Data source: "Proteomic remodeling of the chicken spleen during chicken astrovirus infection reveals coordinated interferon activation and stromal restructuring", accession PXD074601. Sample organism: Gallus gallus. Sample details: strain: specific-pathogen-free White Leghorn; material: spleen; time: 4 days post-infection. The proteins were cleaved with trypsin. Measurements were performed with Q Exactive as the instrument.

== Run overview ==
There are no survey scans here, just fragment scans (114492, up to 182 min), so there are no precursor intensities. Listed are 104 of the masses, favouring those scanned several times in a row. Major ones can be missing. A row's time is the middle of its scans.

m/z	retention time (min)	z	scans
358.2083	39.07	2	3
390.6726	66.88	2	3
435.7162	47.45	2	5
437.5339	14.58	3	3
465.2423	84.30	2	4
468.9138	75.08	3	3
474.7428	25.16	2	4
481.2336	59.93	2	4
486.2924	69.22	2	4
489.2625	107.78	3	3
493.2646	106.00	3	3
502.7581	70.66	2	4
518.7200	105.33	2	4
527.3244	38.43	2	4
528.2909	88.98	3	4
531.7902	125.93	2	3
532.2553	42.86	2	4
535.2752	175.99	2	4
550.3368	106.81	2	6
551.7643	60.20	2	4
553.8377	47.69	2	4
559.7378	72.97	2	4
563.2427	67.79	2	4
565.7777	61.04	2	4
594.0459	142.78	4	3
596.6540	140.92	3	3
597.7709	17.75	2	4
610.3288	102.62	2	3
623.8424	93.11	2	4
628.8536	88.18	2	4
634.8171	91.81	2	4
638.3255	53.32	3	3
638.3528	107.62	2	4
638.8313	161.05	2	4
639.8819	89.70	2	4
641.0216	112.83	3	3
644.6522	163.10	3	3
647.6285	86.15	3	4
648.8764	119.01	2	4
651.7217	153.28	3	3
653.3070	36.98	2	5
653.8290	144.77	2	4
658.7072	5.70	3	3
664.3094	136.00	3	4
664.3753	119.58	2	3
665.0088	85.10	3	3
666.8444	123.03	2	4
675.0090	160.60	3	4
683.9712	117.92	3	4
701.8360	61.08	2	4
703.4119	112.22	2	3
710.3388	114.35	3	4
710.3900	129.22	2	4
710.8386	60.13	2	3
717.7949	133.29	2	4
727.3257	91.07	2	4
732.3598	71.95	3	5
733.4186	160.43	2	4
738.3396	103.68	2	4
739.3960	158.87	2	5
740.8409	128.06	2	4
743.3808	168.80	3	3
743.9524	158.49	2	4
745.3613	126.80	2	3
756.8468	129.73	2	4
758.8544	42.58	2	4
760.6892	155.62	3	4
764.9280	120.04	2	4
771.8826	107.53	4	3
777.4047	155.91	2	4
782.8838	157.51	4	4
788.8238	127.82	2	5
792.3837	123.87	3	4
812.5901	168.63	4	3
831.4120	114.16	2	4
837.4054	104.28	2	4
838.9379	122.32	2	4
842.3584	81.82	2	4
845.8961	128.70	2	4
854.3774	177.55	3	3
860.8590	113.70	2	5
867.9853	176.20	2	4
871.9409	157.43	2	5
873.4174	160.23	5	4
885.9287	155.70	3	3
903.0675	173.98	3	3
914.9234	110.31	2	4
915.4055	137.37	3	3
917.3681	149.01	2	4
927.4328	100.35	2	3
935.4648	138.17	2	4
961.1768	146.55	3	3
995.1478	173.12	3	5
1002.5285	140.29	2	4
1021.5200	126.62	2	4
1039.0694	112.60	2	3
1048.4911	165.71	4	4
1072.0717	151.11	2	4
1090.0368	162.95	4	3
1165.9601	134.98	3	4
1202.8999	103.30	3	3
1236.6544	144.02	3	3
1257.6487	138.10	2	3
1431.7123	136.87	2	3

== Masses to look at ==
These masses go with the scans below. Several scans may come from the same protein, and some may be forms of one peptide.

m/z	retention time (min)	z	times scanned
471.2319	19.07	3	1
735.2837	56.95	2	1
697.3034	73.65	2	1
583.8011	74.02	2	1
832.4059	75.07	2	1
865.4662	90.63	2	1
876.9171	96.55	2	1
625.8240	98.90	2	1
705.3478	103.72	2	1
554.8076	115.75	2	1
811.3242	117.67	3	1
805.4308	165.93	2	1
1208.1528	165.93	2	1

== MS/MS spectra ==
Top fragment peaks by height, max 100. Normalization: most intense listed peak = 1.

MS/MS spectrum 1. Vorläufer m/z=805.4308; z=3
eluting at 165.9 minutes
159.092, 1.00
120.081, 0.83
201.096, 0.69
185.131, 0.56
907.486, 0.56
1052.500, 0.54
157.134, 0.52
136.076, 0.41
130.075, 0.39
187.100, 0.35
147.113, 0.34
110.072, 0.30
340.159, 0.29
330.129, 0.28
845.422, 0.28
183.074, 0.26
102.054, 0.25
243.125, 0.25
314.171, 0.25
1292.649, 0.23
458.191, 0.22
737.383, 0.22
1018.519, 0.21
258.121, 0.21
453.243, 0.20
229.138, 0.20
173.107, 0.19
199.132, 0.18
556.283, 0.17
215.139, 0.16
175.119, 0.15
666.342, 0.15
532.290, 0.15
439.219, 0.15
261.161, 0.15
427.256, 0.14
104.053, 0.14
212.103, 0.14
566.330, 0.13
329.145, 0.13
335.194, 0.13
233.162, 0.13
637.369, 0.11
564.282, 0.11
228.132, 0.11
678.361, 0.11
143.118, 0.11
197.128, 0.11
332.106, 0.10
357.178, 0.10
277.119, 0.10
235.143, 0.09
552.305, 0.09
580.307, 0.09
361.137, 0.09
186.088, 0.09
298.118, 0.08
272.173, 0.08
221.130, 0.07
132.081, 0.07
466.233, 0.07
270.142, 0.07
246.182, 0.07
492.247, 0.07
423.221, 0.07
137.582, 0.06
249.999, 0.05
Peptide candidates:
#1 AIELEPNQLLAWQGLANLYEK selected as M+1 (95%)
Peak labels:
ion	m/z
Imm-W	159.092
b2	185.131
y8	907.486
a2	157.134
Imm-Y	136.076
y1	147.113
int. PNQ	340.159
Imm-E	102.054
b3	314.171
y11	1292.649
y6	737.383
y9-NH3	1018.519
int. PNQL	453.243
y5	666.342
y3	439.219
b4	427.256
int. PNQLL	566.330
int. PNQLLA	637.369
y4	552.305

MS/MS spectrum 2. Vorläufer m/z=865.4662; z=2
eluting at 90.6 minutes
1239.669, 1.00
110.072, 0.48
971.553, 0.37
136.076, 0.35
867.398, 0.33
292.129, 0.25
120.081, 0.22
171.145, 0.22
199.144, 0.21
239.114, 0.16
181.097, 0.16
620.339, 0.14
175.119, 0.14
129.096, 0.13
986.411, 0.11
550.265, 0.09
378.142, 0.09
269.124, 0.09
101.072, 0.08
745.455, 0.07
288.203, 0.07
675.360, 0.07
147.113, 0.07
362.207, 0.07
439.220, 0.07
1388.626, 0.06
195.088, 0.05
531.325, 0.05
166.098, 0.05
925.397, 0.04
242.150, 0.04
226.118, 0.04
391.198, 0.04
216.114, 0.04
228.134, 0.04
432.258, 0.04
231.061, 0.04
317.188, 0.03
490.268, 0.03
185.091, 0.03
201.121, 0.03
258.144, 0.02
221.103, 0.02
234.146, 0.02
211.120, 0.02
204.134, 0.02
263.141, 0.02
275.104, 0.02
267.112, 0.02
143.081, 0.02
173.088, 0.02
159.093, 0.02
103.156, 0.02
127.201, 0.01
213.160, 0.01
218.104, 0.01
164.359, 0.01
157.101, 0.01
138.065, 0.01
Peptide candidates:
#1 VVYQPGNPETIVSVAR selected as M+1 (99%)
Peak labels:
ion	m/z
y12	1239.669
y9	971.553
Imm-Y	136.076
int. YQ	292.129
b2	199.144
y12^2	620.339
y1	175.119
int. PGN	269.124
Imm-Q	101.072
y7	745.455
y13-H2O^2	675.360
b3	362.207
y5	531.325
int. QP	226.118
int. VYQ	391.198
y4	432.258
b4	490.268
int. SVA	258.144
int. VY	263.141
int. IV	213.160

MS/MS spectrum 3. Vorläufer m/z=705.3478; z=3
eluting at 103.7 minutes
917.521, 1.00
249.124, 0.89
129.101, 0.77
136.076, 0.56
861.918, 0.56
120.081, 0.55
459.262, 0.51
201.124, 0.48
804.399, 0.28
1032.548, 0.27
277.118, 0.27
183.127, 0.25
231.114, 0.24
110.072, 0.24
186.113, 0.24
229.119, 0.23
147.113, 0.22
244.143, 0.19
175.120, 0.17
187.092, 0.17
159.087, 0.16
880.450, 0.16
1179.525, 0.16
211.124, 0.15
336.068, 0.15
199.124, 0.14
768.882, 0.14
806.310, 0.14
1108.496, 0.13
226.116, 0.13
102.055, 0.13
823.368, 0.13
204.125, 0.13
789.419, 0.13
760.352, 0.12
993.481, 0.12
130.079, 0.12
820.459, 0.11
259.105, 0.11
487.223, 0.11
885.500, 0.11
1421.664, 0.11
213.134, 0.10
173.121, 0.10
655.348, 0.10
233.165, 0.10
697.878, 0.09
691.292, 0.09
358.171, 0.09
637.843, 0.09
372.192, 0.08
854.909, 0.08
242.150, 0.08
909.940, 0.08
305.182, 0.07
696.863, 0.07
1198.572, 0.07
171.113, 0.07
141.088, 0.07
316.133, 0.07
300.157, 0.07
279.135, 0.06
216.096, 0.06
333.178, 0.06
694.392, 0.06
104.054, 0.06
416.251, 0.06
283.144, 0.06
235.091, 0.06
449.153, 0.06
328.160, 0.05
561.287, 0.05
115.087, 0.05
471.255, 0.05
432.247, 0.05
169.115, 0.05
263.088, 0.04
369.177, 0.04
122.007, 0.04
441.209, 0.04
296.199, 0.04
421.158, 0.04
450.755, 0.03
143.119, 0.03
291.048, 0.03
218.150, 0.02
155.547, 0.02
Peptide candidates:
#1 EFIDAC[Methylthio]LNKDPTFRPTAK selected as M+2 (99%)
Peak labels:
ion	m/z
y8	917.521
a2	249.124
y1-H2O	129.101
y15^2	861.918
Imm-F	120.081
y8^2	459.262
y2-NH3	201.124
y14^2	804.399
y9	1032.548
b2	277.118
int. ID	229.119
y1	147.113
int. DAC[Methylthio]	336.068
y13^2	768.882
a1	102.055
y7	820.459
b2-H2O	259.105
b4-H2O	487.223
int. NKD	358.171
y11^2	637.843
b3-H2O	372.192
y16-NH3^2	909.940
int. IDA	300.157
y12^2	694.392
y4	416.251
int. C[Methylthio]L-CO	235.091
int. IDAC[Methylthio]	449.153
int. LNKD	471.255
int. C[Methylthio]L	263.088
y8-NH3^2	450.755
y2	218.150

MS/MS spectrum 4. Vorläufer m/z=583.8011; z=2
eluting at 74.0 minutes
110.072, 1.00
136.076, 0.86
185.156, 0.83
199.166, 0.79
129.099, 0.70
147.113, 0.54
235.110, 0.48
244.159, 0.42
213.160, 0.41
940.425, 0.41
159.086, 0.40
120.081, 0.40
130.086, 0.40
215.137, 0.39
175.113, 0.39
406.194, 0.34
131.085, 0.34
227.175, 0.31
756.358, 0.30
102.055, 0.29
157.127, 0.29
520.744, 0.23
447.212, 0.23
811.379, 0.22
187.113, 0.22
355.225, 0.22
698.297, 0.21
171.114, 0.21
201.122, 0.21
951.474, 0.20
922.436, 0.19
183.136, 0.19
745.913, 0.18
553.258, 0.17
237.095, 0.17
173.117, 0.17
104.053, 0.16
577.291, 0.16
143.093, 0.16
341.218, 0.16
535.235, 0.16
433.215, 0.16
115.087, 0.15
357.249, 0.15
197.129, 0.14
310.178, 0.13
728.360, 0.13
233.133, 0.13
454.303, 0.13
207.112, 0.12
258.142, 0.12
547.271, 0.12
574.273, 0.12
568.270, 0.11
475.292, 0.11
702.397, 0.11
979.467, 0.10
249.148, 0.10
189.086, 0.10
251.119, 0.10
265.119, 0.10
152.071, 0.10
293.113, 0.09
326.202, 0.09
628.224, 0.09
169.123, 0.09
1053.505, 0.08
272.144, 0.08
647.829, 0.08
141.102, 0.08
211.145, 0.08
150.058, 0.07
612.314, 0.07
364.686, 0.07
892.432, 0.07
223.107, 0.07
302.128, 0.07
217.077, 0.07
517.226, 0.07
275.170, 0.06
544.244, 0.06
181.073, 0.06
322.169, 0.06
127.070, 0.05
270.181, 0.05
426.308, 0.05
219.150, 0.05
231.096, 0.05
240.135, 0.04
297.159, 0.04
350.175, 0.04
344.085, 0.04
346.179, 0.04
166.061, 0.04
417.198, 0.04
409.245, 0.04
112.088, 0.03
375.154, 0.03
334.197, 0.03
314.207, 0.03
Peptide candidates:
#1 LLELYESGDK (99%)
Peak labels:
ion	m/z
Imm-Y	136.076
y1	147.113
y8	940.425
y1-NH3	130.086
y4	406.194
b2	227.175
Imm-E	102.055
y7	811.379
y6	698.297
y5	535.235
y9	1053.505
y5-H2O	517.226

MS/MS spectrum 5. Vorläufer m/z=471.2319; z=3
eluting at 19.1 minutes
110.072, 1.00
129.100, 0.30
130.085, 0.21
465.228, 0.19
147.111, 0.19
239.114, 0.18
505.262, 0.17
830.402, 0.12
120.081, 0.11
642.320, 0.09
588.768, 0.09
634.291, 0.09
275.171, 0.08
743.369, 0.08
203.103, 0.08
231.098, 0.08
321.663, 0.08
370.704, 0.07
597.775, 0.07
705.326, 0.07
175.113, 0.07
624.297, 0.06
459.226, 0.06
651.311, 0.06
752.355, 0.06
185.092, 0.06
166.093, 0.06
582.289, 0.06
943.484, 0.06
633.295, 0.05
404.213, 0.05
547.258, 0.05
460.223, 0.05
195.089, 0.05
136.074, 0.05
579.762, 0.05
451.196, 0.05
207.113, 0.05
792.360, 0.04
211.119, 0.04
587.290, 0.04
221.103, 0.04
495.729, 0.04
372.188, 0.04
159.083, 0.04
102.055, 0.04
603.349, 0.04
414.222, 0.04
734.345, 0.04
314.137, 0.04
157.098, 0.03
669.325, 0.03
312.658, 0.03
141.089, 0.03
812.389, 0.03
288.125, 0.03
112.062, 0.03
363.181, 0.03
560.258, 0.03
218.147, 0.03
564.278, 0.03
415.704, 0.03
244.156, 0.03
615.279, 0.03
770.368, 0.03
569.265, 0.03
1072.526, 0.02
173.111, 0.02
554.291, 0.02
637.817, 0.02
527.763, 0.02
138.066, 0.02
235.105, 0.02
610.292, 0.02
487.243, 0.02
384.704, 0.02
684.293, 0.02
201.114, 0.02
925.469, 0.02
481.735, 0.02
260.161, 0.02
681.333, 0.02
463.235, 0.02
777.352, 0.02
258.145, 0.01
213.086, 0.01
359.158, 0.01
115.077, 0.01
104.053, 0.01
Peptide candidates:
#1 HTTELSTHTEGAK (99%)
Peak labels:
ion	m/z
Imm-H	110.072
y1-NH3	130.085
p-H2O^3	465.228
y1	147.111
b2	239.114
y5	505.262
y8	830.402
y6	642.320
b11-H2O^2	588.768
y3	275.171
y7	743.369
int. TT	203.103
int. TE	231.098
y6^2	321.663
b11^2	597.775
b6-H2O	651.311
b7-H2O	752.355
int. TT-H2O	185.092
b5	582.289
y9	943.484
b12^2	633.295
y4	404.213
b4-H2O	451.196
a2	211.119
y11^2	587.290
b2-H2O	221.103
y7^2	372.188
Imm-E	102.055
b6	669.325
y6-H2O^2	312.658
y8-H2O	812.389
y7-H2O^2	363.181
b10-H2O^2	560.258
y2	218.147
b5-H2O	564.278
y8^2	415.704
b7	770.368
b10^2	569.265
y10	1072.526
a5	554.291
y12^2	637.817
y10-H2O^2	527.763
b4^2	235.105
y9-H2O	925.469
y3-NH3	258.145
int. TE-H2O	213.086
int. TEGA	359.158

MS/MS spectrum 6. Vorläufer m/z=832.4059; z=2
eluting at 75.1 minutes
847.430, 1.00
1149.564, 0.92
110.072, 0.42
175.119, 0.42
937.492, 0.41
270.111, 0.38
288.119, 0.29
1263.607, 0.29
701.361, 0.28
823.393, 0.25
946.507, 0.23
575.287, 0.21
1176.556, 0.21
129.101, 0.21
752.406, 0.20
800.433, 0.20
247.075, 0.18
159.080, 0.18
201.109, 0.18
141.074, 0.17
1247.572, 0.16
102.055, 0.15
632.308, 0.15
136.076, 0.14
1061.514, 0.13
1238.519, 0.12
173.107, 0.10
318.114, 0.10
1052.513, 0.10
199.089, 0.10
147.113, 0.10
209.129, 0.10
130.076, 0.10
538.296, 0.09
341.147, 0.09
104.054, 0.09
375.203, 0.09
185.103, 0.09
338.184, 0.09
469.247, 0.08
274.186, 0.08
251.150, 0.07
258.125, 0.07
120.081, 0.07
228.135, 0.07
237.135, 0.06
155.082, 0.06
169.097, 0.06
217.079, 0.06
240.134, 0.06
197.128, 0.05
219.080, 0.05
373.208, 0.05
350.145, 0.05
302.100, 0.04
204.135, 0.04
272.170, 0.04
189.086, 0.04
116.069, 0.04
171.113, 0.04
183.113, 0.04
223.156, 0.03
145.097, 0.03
Peptide candidates:
#1 ASELNPDHVYSIYR (99%)
Peak labels:
ion	m/z
y9	1149.564
Imm-H	110.072
y1	175.119
y7	937.492
b3-H2O	270.111
b3	288.119
y10	1263.607
y5	701.361
p-H2O^2	823.393
y9^2	575.287
y6	800.433
Imm-E	102.055
y10^2	632.308
Imm-Y	136.076
y8	1052.513
y4	538.296
y2	338.184
y7^2	469.247
int. LN	228.135
int. HV	237.135
int. PDH	350.145

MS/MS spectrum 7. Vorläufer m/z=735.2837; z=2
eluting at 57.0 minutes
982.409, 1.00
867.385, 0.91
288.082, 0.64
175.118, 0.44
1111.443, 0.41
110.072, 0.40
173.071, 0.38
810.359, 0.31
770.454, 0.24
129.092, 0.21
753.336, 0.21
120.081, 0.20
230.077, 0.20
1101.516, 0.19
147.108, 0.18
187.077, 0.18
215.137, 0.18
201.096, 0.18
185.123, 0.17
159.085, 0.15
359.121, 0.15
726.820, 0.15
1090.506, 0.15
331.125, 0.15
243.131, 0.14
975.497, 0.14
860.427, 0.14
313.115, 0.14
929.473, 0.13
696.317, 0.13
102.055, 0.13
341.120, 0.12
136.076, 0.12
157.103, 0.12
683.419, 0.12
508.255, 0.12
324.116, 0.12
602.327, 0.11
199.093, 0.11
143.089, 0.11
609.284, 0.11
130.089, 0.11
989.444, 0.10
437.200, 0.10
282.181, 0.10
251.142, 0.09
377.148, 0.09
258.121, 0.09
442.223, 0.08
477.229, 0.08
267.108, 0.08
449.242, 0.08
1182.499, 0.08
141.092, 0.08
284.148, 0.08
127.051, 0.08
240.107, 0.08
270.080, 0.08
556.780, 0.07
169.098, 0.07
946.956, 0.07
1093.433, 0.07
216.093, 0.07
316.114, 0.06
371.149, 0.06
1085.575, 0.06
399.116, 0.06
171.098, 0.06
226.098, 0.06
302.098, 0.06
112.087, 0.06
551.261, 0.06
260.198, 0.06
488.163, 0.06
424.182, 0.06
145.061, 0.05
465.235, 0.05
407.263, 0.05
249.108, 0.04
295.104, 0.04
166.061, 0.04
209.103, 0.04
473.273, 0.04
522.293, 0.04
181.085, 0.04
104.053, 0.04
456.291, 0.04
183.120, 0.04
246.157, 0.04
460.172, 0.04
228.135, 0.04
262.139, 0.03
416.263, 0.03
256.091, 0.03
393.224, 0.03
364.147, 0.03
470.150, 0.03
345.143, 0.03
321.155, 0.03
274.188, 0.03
Peptide candidates:
#1 GDDAEDGGGSTALC[Methylthio]R (99%)
Peak labels:
ion	m/z
y10	982.409
y9	867.385
b3	288.082
y1	175.118
y11	1111.443
y8	810.359
y7	753.336
int. DGG	230.077
b4	359.121
a4	331.125
y6	696.317
Imm-E	102.055
y2	324.116
y5	609.284
y3	437.200
y12	1182.499
y11-H2O	1093.433
int. DAE	316.114
int. DDA	302.098
Imm-R-NH3	112.087
b5	488.163
a2	145.061
b5-H2O	470.150

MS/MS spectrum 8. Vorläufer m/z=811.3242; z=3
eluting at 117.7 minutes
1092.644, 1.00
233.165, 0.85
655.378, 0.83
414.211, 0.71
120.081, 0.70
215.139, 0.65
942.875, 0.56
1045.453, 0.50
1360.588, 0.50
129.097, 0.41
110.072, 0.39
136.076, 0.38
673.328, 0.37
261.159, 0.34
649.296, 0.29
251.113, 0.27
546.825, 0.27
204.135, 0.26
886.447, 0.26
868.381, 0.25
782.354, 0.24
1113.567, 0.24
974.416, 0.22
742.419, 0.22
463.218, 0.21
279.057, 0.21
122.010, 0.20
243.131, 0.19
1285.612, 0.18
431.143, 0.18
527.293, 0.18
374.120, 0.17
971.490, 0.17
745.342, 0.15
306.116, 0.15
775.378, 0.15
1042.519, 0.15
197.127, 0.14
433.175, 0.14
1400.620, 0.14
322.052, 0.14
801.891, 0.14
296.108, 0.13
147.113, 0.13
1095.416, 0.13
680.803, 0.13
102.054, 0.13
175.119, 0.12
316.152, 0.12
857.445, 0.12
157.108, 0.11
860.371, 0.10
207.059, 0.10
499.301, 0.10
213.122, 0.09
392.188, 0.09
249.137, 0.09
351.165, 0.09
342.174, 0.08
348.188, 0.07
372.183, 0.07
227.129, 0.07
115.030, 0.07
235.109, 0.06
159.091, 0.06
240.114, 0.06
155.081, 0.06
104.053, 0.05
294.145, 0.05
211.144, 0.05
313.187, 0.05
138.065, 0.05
Peptide candidates:
#1 ELC[Methylthio]GVC[Methylthio]GDYDGDAANDLRGPDGK (99%)
Peak labels:
ion	m/z
a2	215.139
y18^2	942.875
Imm-Y	136.076
y2	204.135
y17^2	868.381
y15^2	782.354
y11	1113.567
y7	742.419
b2	243.131
y13	1285.612
b4-H2O	431.143
b3-H2O	374.120
y9	971.490
y10	1042.519
y14	1400.620
int. C[Methylthio]GD	322.052
y1	147.113
y21^2	1095.416
a1	102.054
y8	857.445

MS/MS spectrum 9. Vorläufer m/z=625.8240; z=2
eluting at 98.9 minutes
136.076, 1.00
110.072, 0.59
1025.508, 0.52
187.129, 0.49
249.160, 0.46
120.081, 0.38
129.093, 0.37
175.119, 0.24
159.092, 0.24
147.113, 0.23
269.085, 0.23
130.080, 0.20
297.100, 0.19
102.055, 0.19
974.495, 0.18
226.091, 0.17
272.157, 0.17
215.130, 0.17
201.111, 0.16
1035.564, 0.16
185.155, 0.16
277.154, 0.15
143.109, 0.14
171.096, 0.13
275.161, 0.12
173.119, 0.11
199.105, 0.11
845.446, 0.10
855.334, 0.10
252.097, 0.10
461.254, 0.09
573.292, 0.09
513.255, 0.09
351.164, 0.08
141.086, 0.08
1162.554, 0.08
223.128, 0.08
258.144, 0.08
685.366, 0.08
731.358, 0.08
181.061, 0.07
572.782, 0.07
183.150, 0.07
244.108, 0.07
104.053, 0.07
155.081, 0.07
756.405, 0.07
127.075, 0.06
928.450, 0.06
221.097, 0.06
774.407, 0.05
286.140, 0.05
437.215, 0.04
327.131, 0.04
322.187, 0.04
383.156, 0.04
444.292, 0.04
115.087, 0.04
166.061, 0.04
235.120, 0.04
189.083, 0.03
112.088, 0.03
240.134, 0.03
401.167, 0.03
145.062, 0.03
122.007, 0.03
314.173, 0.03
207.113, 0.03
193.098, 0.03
Peptide candidates:
#1 YLEAAELWQK (99%)
Peak labels:
ion	m/z
Imm-Y	136.076
a2	249.160
Imm-W	159.092
y1	147.113
Imm-E	102.055
y8	974.495
b2	277.154
y7	845.446
y3	461.254
y2-NH3	258.144
y5-H2O	685.366
y6-H2O	756.405
y6	774.407
int. EAAE	401.167
int. LEA	314.173

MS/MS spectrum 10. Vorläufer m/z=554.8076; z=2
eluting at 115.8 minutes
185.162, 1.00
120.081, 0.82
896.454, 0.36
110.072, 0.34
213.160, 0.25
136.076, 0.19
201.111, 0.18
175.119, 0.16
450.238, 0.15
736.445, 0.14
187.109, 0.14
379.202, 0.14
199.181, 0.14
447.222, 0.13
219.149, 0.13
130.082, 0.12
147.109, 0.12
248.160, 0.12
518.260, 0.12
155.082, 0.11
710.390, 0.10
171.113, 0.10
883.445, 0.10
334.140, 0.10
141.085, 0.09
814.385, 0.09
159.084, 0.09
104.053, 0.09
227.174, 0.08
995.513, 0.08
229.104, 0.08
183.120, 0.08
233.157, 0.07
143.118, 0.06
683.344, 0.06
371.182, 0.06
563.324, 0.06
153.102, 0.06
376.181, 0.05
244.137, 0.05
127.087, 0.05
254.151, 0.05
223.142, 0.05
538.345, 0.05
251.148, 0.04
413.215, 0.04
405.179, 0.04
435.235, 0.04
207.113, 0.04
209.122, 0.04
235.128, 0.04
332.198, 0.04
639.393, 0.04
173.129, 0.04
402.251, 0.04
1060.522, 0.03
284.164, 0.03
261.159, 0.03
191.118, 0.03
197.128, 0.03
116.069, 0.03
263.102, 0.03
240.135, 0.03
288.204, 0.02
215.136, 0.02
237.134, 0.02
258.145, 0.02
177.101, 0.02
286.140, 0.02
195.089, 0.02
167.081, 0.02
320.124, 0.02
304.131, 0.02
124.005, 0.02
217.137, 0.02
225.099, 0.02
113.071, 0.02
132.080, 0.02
Peptide candidates:
#1 LVADFLAMTK (99%)
Peak labels:
ion	m/z
a2	185.162
Imm-F	120.081
y8	896.454
b2	213.160
y4	450.238
y3	379.202
int. ADFL	447.222
y2	248.160
y6	710.390
int. VA	171.113
int. ADF	334.140
Imm-M	104.053
y9	995.513
int. VA-CO	143.118
y5	563.324
y7^2	413.215
int. FLA	332.198
int. FL	261.159
int. DF	263.102
int. VAD	286.140
int. AMT	304.131

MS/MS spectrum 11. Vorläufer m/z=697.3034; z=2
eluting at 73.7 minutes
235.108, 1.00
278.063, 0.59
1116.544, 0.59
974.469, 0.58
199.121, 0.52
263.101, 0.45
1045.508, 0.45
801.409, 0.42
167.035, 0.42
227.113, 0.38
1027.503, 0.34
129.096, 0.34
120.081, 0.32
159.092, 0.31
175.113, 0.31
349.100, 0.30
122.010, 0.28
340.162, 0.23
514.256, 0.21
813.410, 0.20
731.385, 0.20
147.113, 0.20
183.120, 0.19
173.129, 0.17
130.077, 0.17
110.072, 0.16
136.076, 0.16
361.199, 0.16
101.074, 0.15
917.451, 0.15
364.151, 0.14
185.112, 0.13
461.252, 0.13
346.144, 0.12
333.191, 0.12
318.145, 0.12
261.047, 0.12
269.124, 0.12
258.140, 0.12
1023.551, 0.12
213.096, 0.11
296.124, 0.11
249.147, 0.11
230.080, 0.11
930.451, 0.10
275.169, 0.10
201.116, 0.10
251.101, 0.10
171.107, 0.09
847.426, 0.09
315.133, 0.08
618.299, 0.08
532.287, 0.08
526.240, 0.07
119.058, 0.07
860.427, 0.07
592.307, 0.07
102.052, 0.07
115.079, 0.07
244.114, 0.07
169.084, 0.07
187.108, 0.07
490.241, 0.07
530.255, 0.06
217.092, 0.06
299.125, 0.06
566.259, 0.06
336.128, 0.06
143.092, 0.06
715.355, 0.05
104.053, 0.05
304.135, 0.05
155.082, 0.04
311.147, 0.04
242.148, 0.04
Peptide candidates:
#1 C[Methylthio]QAAGGELQEWR (99%)
Peak labels:
ion	m/z
b2	278.063
y10	1116.544
y8	974.469
y9	1045.508
y9-H2O	1027.503
Imm-W	159.092
b3	349.100
a1	122.010
y9-H2O^2	514.256
y5	731.385
y2	361.199
y7	917.451
int. AGGE	315.133
y4	618.299
y6	860.427
y3	490.241

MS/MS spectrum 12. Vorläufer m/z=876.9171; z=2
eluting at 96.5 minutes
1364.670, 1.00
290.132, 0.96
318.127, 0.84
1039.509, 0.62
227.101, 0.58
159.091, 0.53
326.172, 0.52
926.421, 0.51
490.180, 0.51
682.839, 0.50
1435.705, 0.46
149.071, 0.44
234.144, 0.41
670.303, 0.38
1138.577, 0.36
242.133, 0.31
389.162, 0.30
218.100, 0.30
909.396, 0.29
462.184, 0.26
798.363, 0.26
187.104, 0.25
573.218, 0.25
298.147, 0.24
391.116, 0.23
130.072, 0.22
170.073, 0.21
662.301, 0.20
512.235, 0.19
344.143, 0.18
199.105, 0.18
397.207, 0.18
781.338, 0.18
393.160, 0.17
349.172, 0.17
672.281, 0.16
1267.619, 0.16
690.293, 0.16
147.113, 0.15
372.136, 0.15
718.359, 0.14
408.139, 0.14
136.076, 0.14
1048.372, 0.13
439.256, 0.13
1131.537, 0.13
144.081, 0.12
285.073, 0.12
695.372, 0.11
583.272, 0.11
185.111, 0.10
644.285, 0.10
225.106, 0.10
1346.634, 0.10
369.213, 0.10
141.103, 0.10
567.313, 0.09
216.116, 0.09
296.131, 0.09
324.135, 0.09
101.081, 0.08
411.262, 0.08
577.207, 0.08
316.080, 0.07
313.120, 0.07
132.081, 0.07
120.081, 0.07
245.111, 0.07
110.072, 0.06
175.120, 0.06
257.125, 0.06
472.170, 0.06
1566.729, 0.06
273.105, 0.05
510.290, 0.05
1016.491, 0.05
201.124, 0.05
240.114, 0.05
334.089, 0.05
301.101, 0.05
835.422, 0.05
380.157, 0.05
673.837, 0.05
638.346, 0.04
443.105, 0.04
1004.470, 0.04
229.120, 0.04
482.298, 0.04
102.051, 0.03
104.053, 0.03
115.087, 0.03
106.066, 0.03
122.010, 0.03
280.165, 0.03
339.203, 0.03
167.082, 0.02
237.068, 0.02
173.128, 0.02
Peptide candidates:
#1 WMAPEVIQQSAYDSK (99%)
Peak labels:
ion	m/z
y12	1364.670
a2	290.132
b2	318.127
y9	1039.509
int. PE	227.101
Imm-W	159.091
int. PEV	326.172
y8	926.421
y12^2	682.839
y13	1435.705
y2	234.144
y6	670.303
y10	1138.577
b3	389.162
y8-NH3	909.396
y7	798.363
y4	512.235
int. APEV	397.207
y7-NH3	781.338
y3	349.172
y11	1267.619
y1	147.113
y13^2	718.359
Imm-Y	136.076
int. PEVI	439.256
int. PEVIQQ	695.372
y5	583.272
int. PEVIQ	567.313
int. QQ	257.125
int. EV-CO	201.124
y12-H2O^2	673.837
int. EV	229.120
Imm-M	104.053

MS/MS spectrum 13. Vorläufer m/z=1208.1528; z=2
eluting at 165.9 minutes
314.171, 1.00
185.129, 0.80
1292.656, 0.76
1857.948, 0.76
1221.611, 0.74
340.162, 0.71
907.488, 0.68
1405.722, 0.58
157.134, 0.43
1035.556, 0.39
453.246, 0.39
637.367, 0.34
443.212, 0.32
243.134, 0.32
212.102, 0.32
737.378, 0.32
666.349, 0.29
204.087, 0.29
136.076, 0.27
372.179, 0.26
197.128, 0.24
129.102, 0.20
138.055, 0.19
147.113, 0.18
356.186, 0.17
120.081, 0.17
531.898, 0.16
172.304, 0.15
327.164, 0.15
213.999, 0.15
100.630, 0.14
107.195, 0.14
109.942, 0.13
Peptide candidates:
#1 AIELEPNQLLAWQGLANLYEK selected as M+2 (85%)
Peak labels:
ion	m/z
b3	314.171
b2	185.129
y11	1292.656
y10	1221.611
int. PNQ	340.162
y8	907.488
y12	1405.722
a2	157.134
y9	1035.556
int. PNQL	453.246
int. PNQLLA	637.367
int. IE	243.134
int. PN	212.102
y6	737.378
y5	666.349
Imm-Y	136.076
int. ELE	372.179
y1-H2O	129.102
y1	147.113

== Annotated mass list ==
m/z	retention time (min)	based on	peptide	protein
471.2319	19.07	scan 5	HTTELSTHTEGAK	TTC37
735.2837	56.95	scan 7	GDDAEDGGGSTALC[Methylthio]R	VWFD domain-containing protein (A0A8V0X6K1)
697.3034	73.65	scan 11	C[Methylthio]QAAGGELQEWR	VWFD domain-containing protein (A0A8V0X6K1)
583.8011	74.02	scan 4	LLELYESGDK	TTC37
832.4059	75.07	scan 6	ASELNPDHVYSIYR	TTC37
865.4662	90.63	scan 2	VVYQPGNPETIVSVAR selected as M+1	TTC37
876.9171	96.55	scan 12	WMAPEVIQQSAYDSK	STK26
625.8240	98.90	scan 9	YLEAAELWQK	TTC37
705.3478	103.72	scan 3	EFIDAC[Methylthio]LNKDPTFRPTAK selected as M+2	STK26
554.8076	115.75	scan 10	LVADFLAMTK	VWFD domain-containing protein (A0A8V0X6K1)
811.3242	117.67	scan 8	ELC[Methylthio]GVC[Methylthio]GDYDGDAANDLRGPDGK	VWFD domain-containing protein (A0A8V0X6K1)
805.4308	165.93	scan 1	AIELEPNQLLAWQGLANLYEK selected as M+1	TTC37
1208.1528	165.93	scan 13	AIELEPNQLLAWQGLANLYEK selected as M+2	TTC37

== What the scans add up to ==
- Scans 1, 2, 4, 5, 6, 9 and 13: 6 peptides of SKI3 subunit of superkiller complex (TTC37, E1C576). These scans cover residues 66-86, 103-112, 132-141, 622-635, 917-929 and 1505-1520 of its 1562 residues.
- Scans 3 and 12: 2 peptides of Serine/threonine-protein kinase 26 (STK26, A0A8V0YZS2). These scans cover residues 221-235 and 285-302 of its 452 residues.
- Scans 7, 8, 10 and 11: 4 peptides of VWFD domain-containing protein (LOC429249, A0A8V0X6K1). These scans cover residues 2638-2652, 2661-2672 and 2923-2955 of its 2964 residues.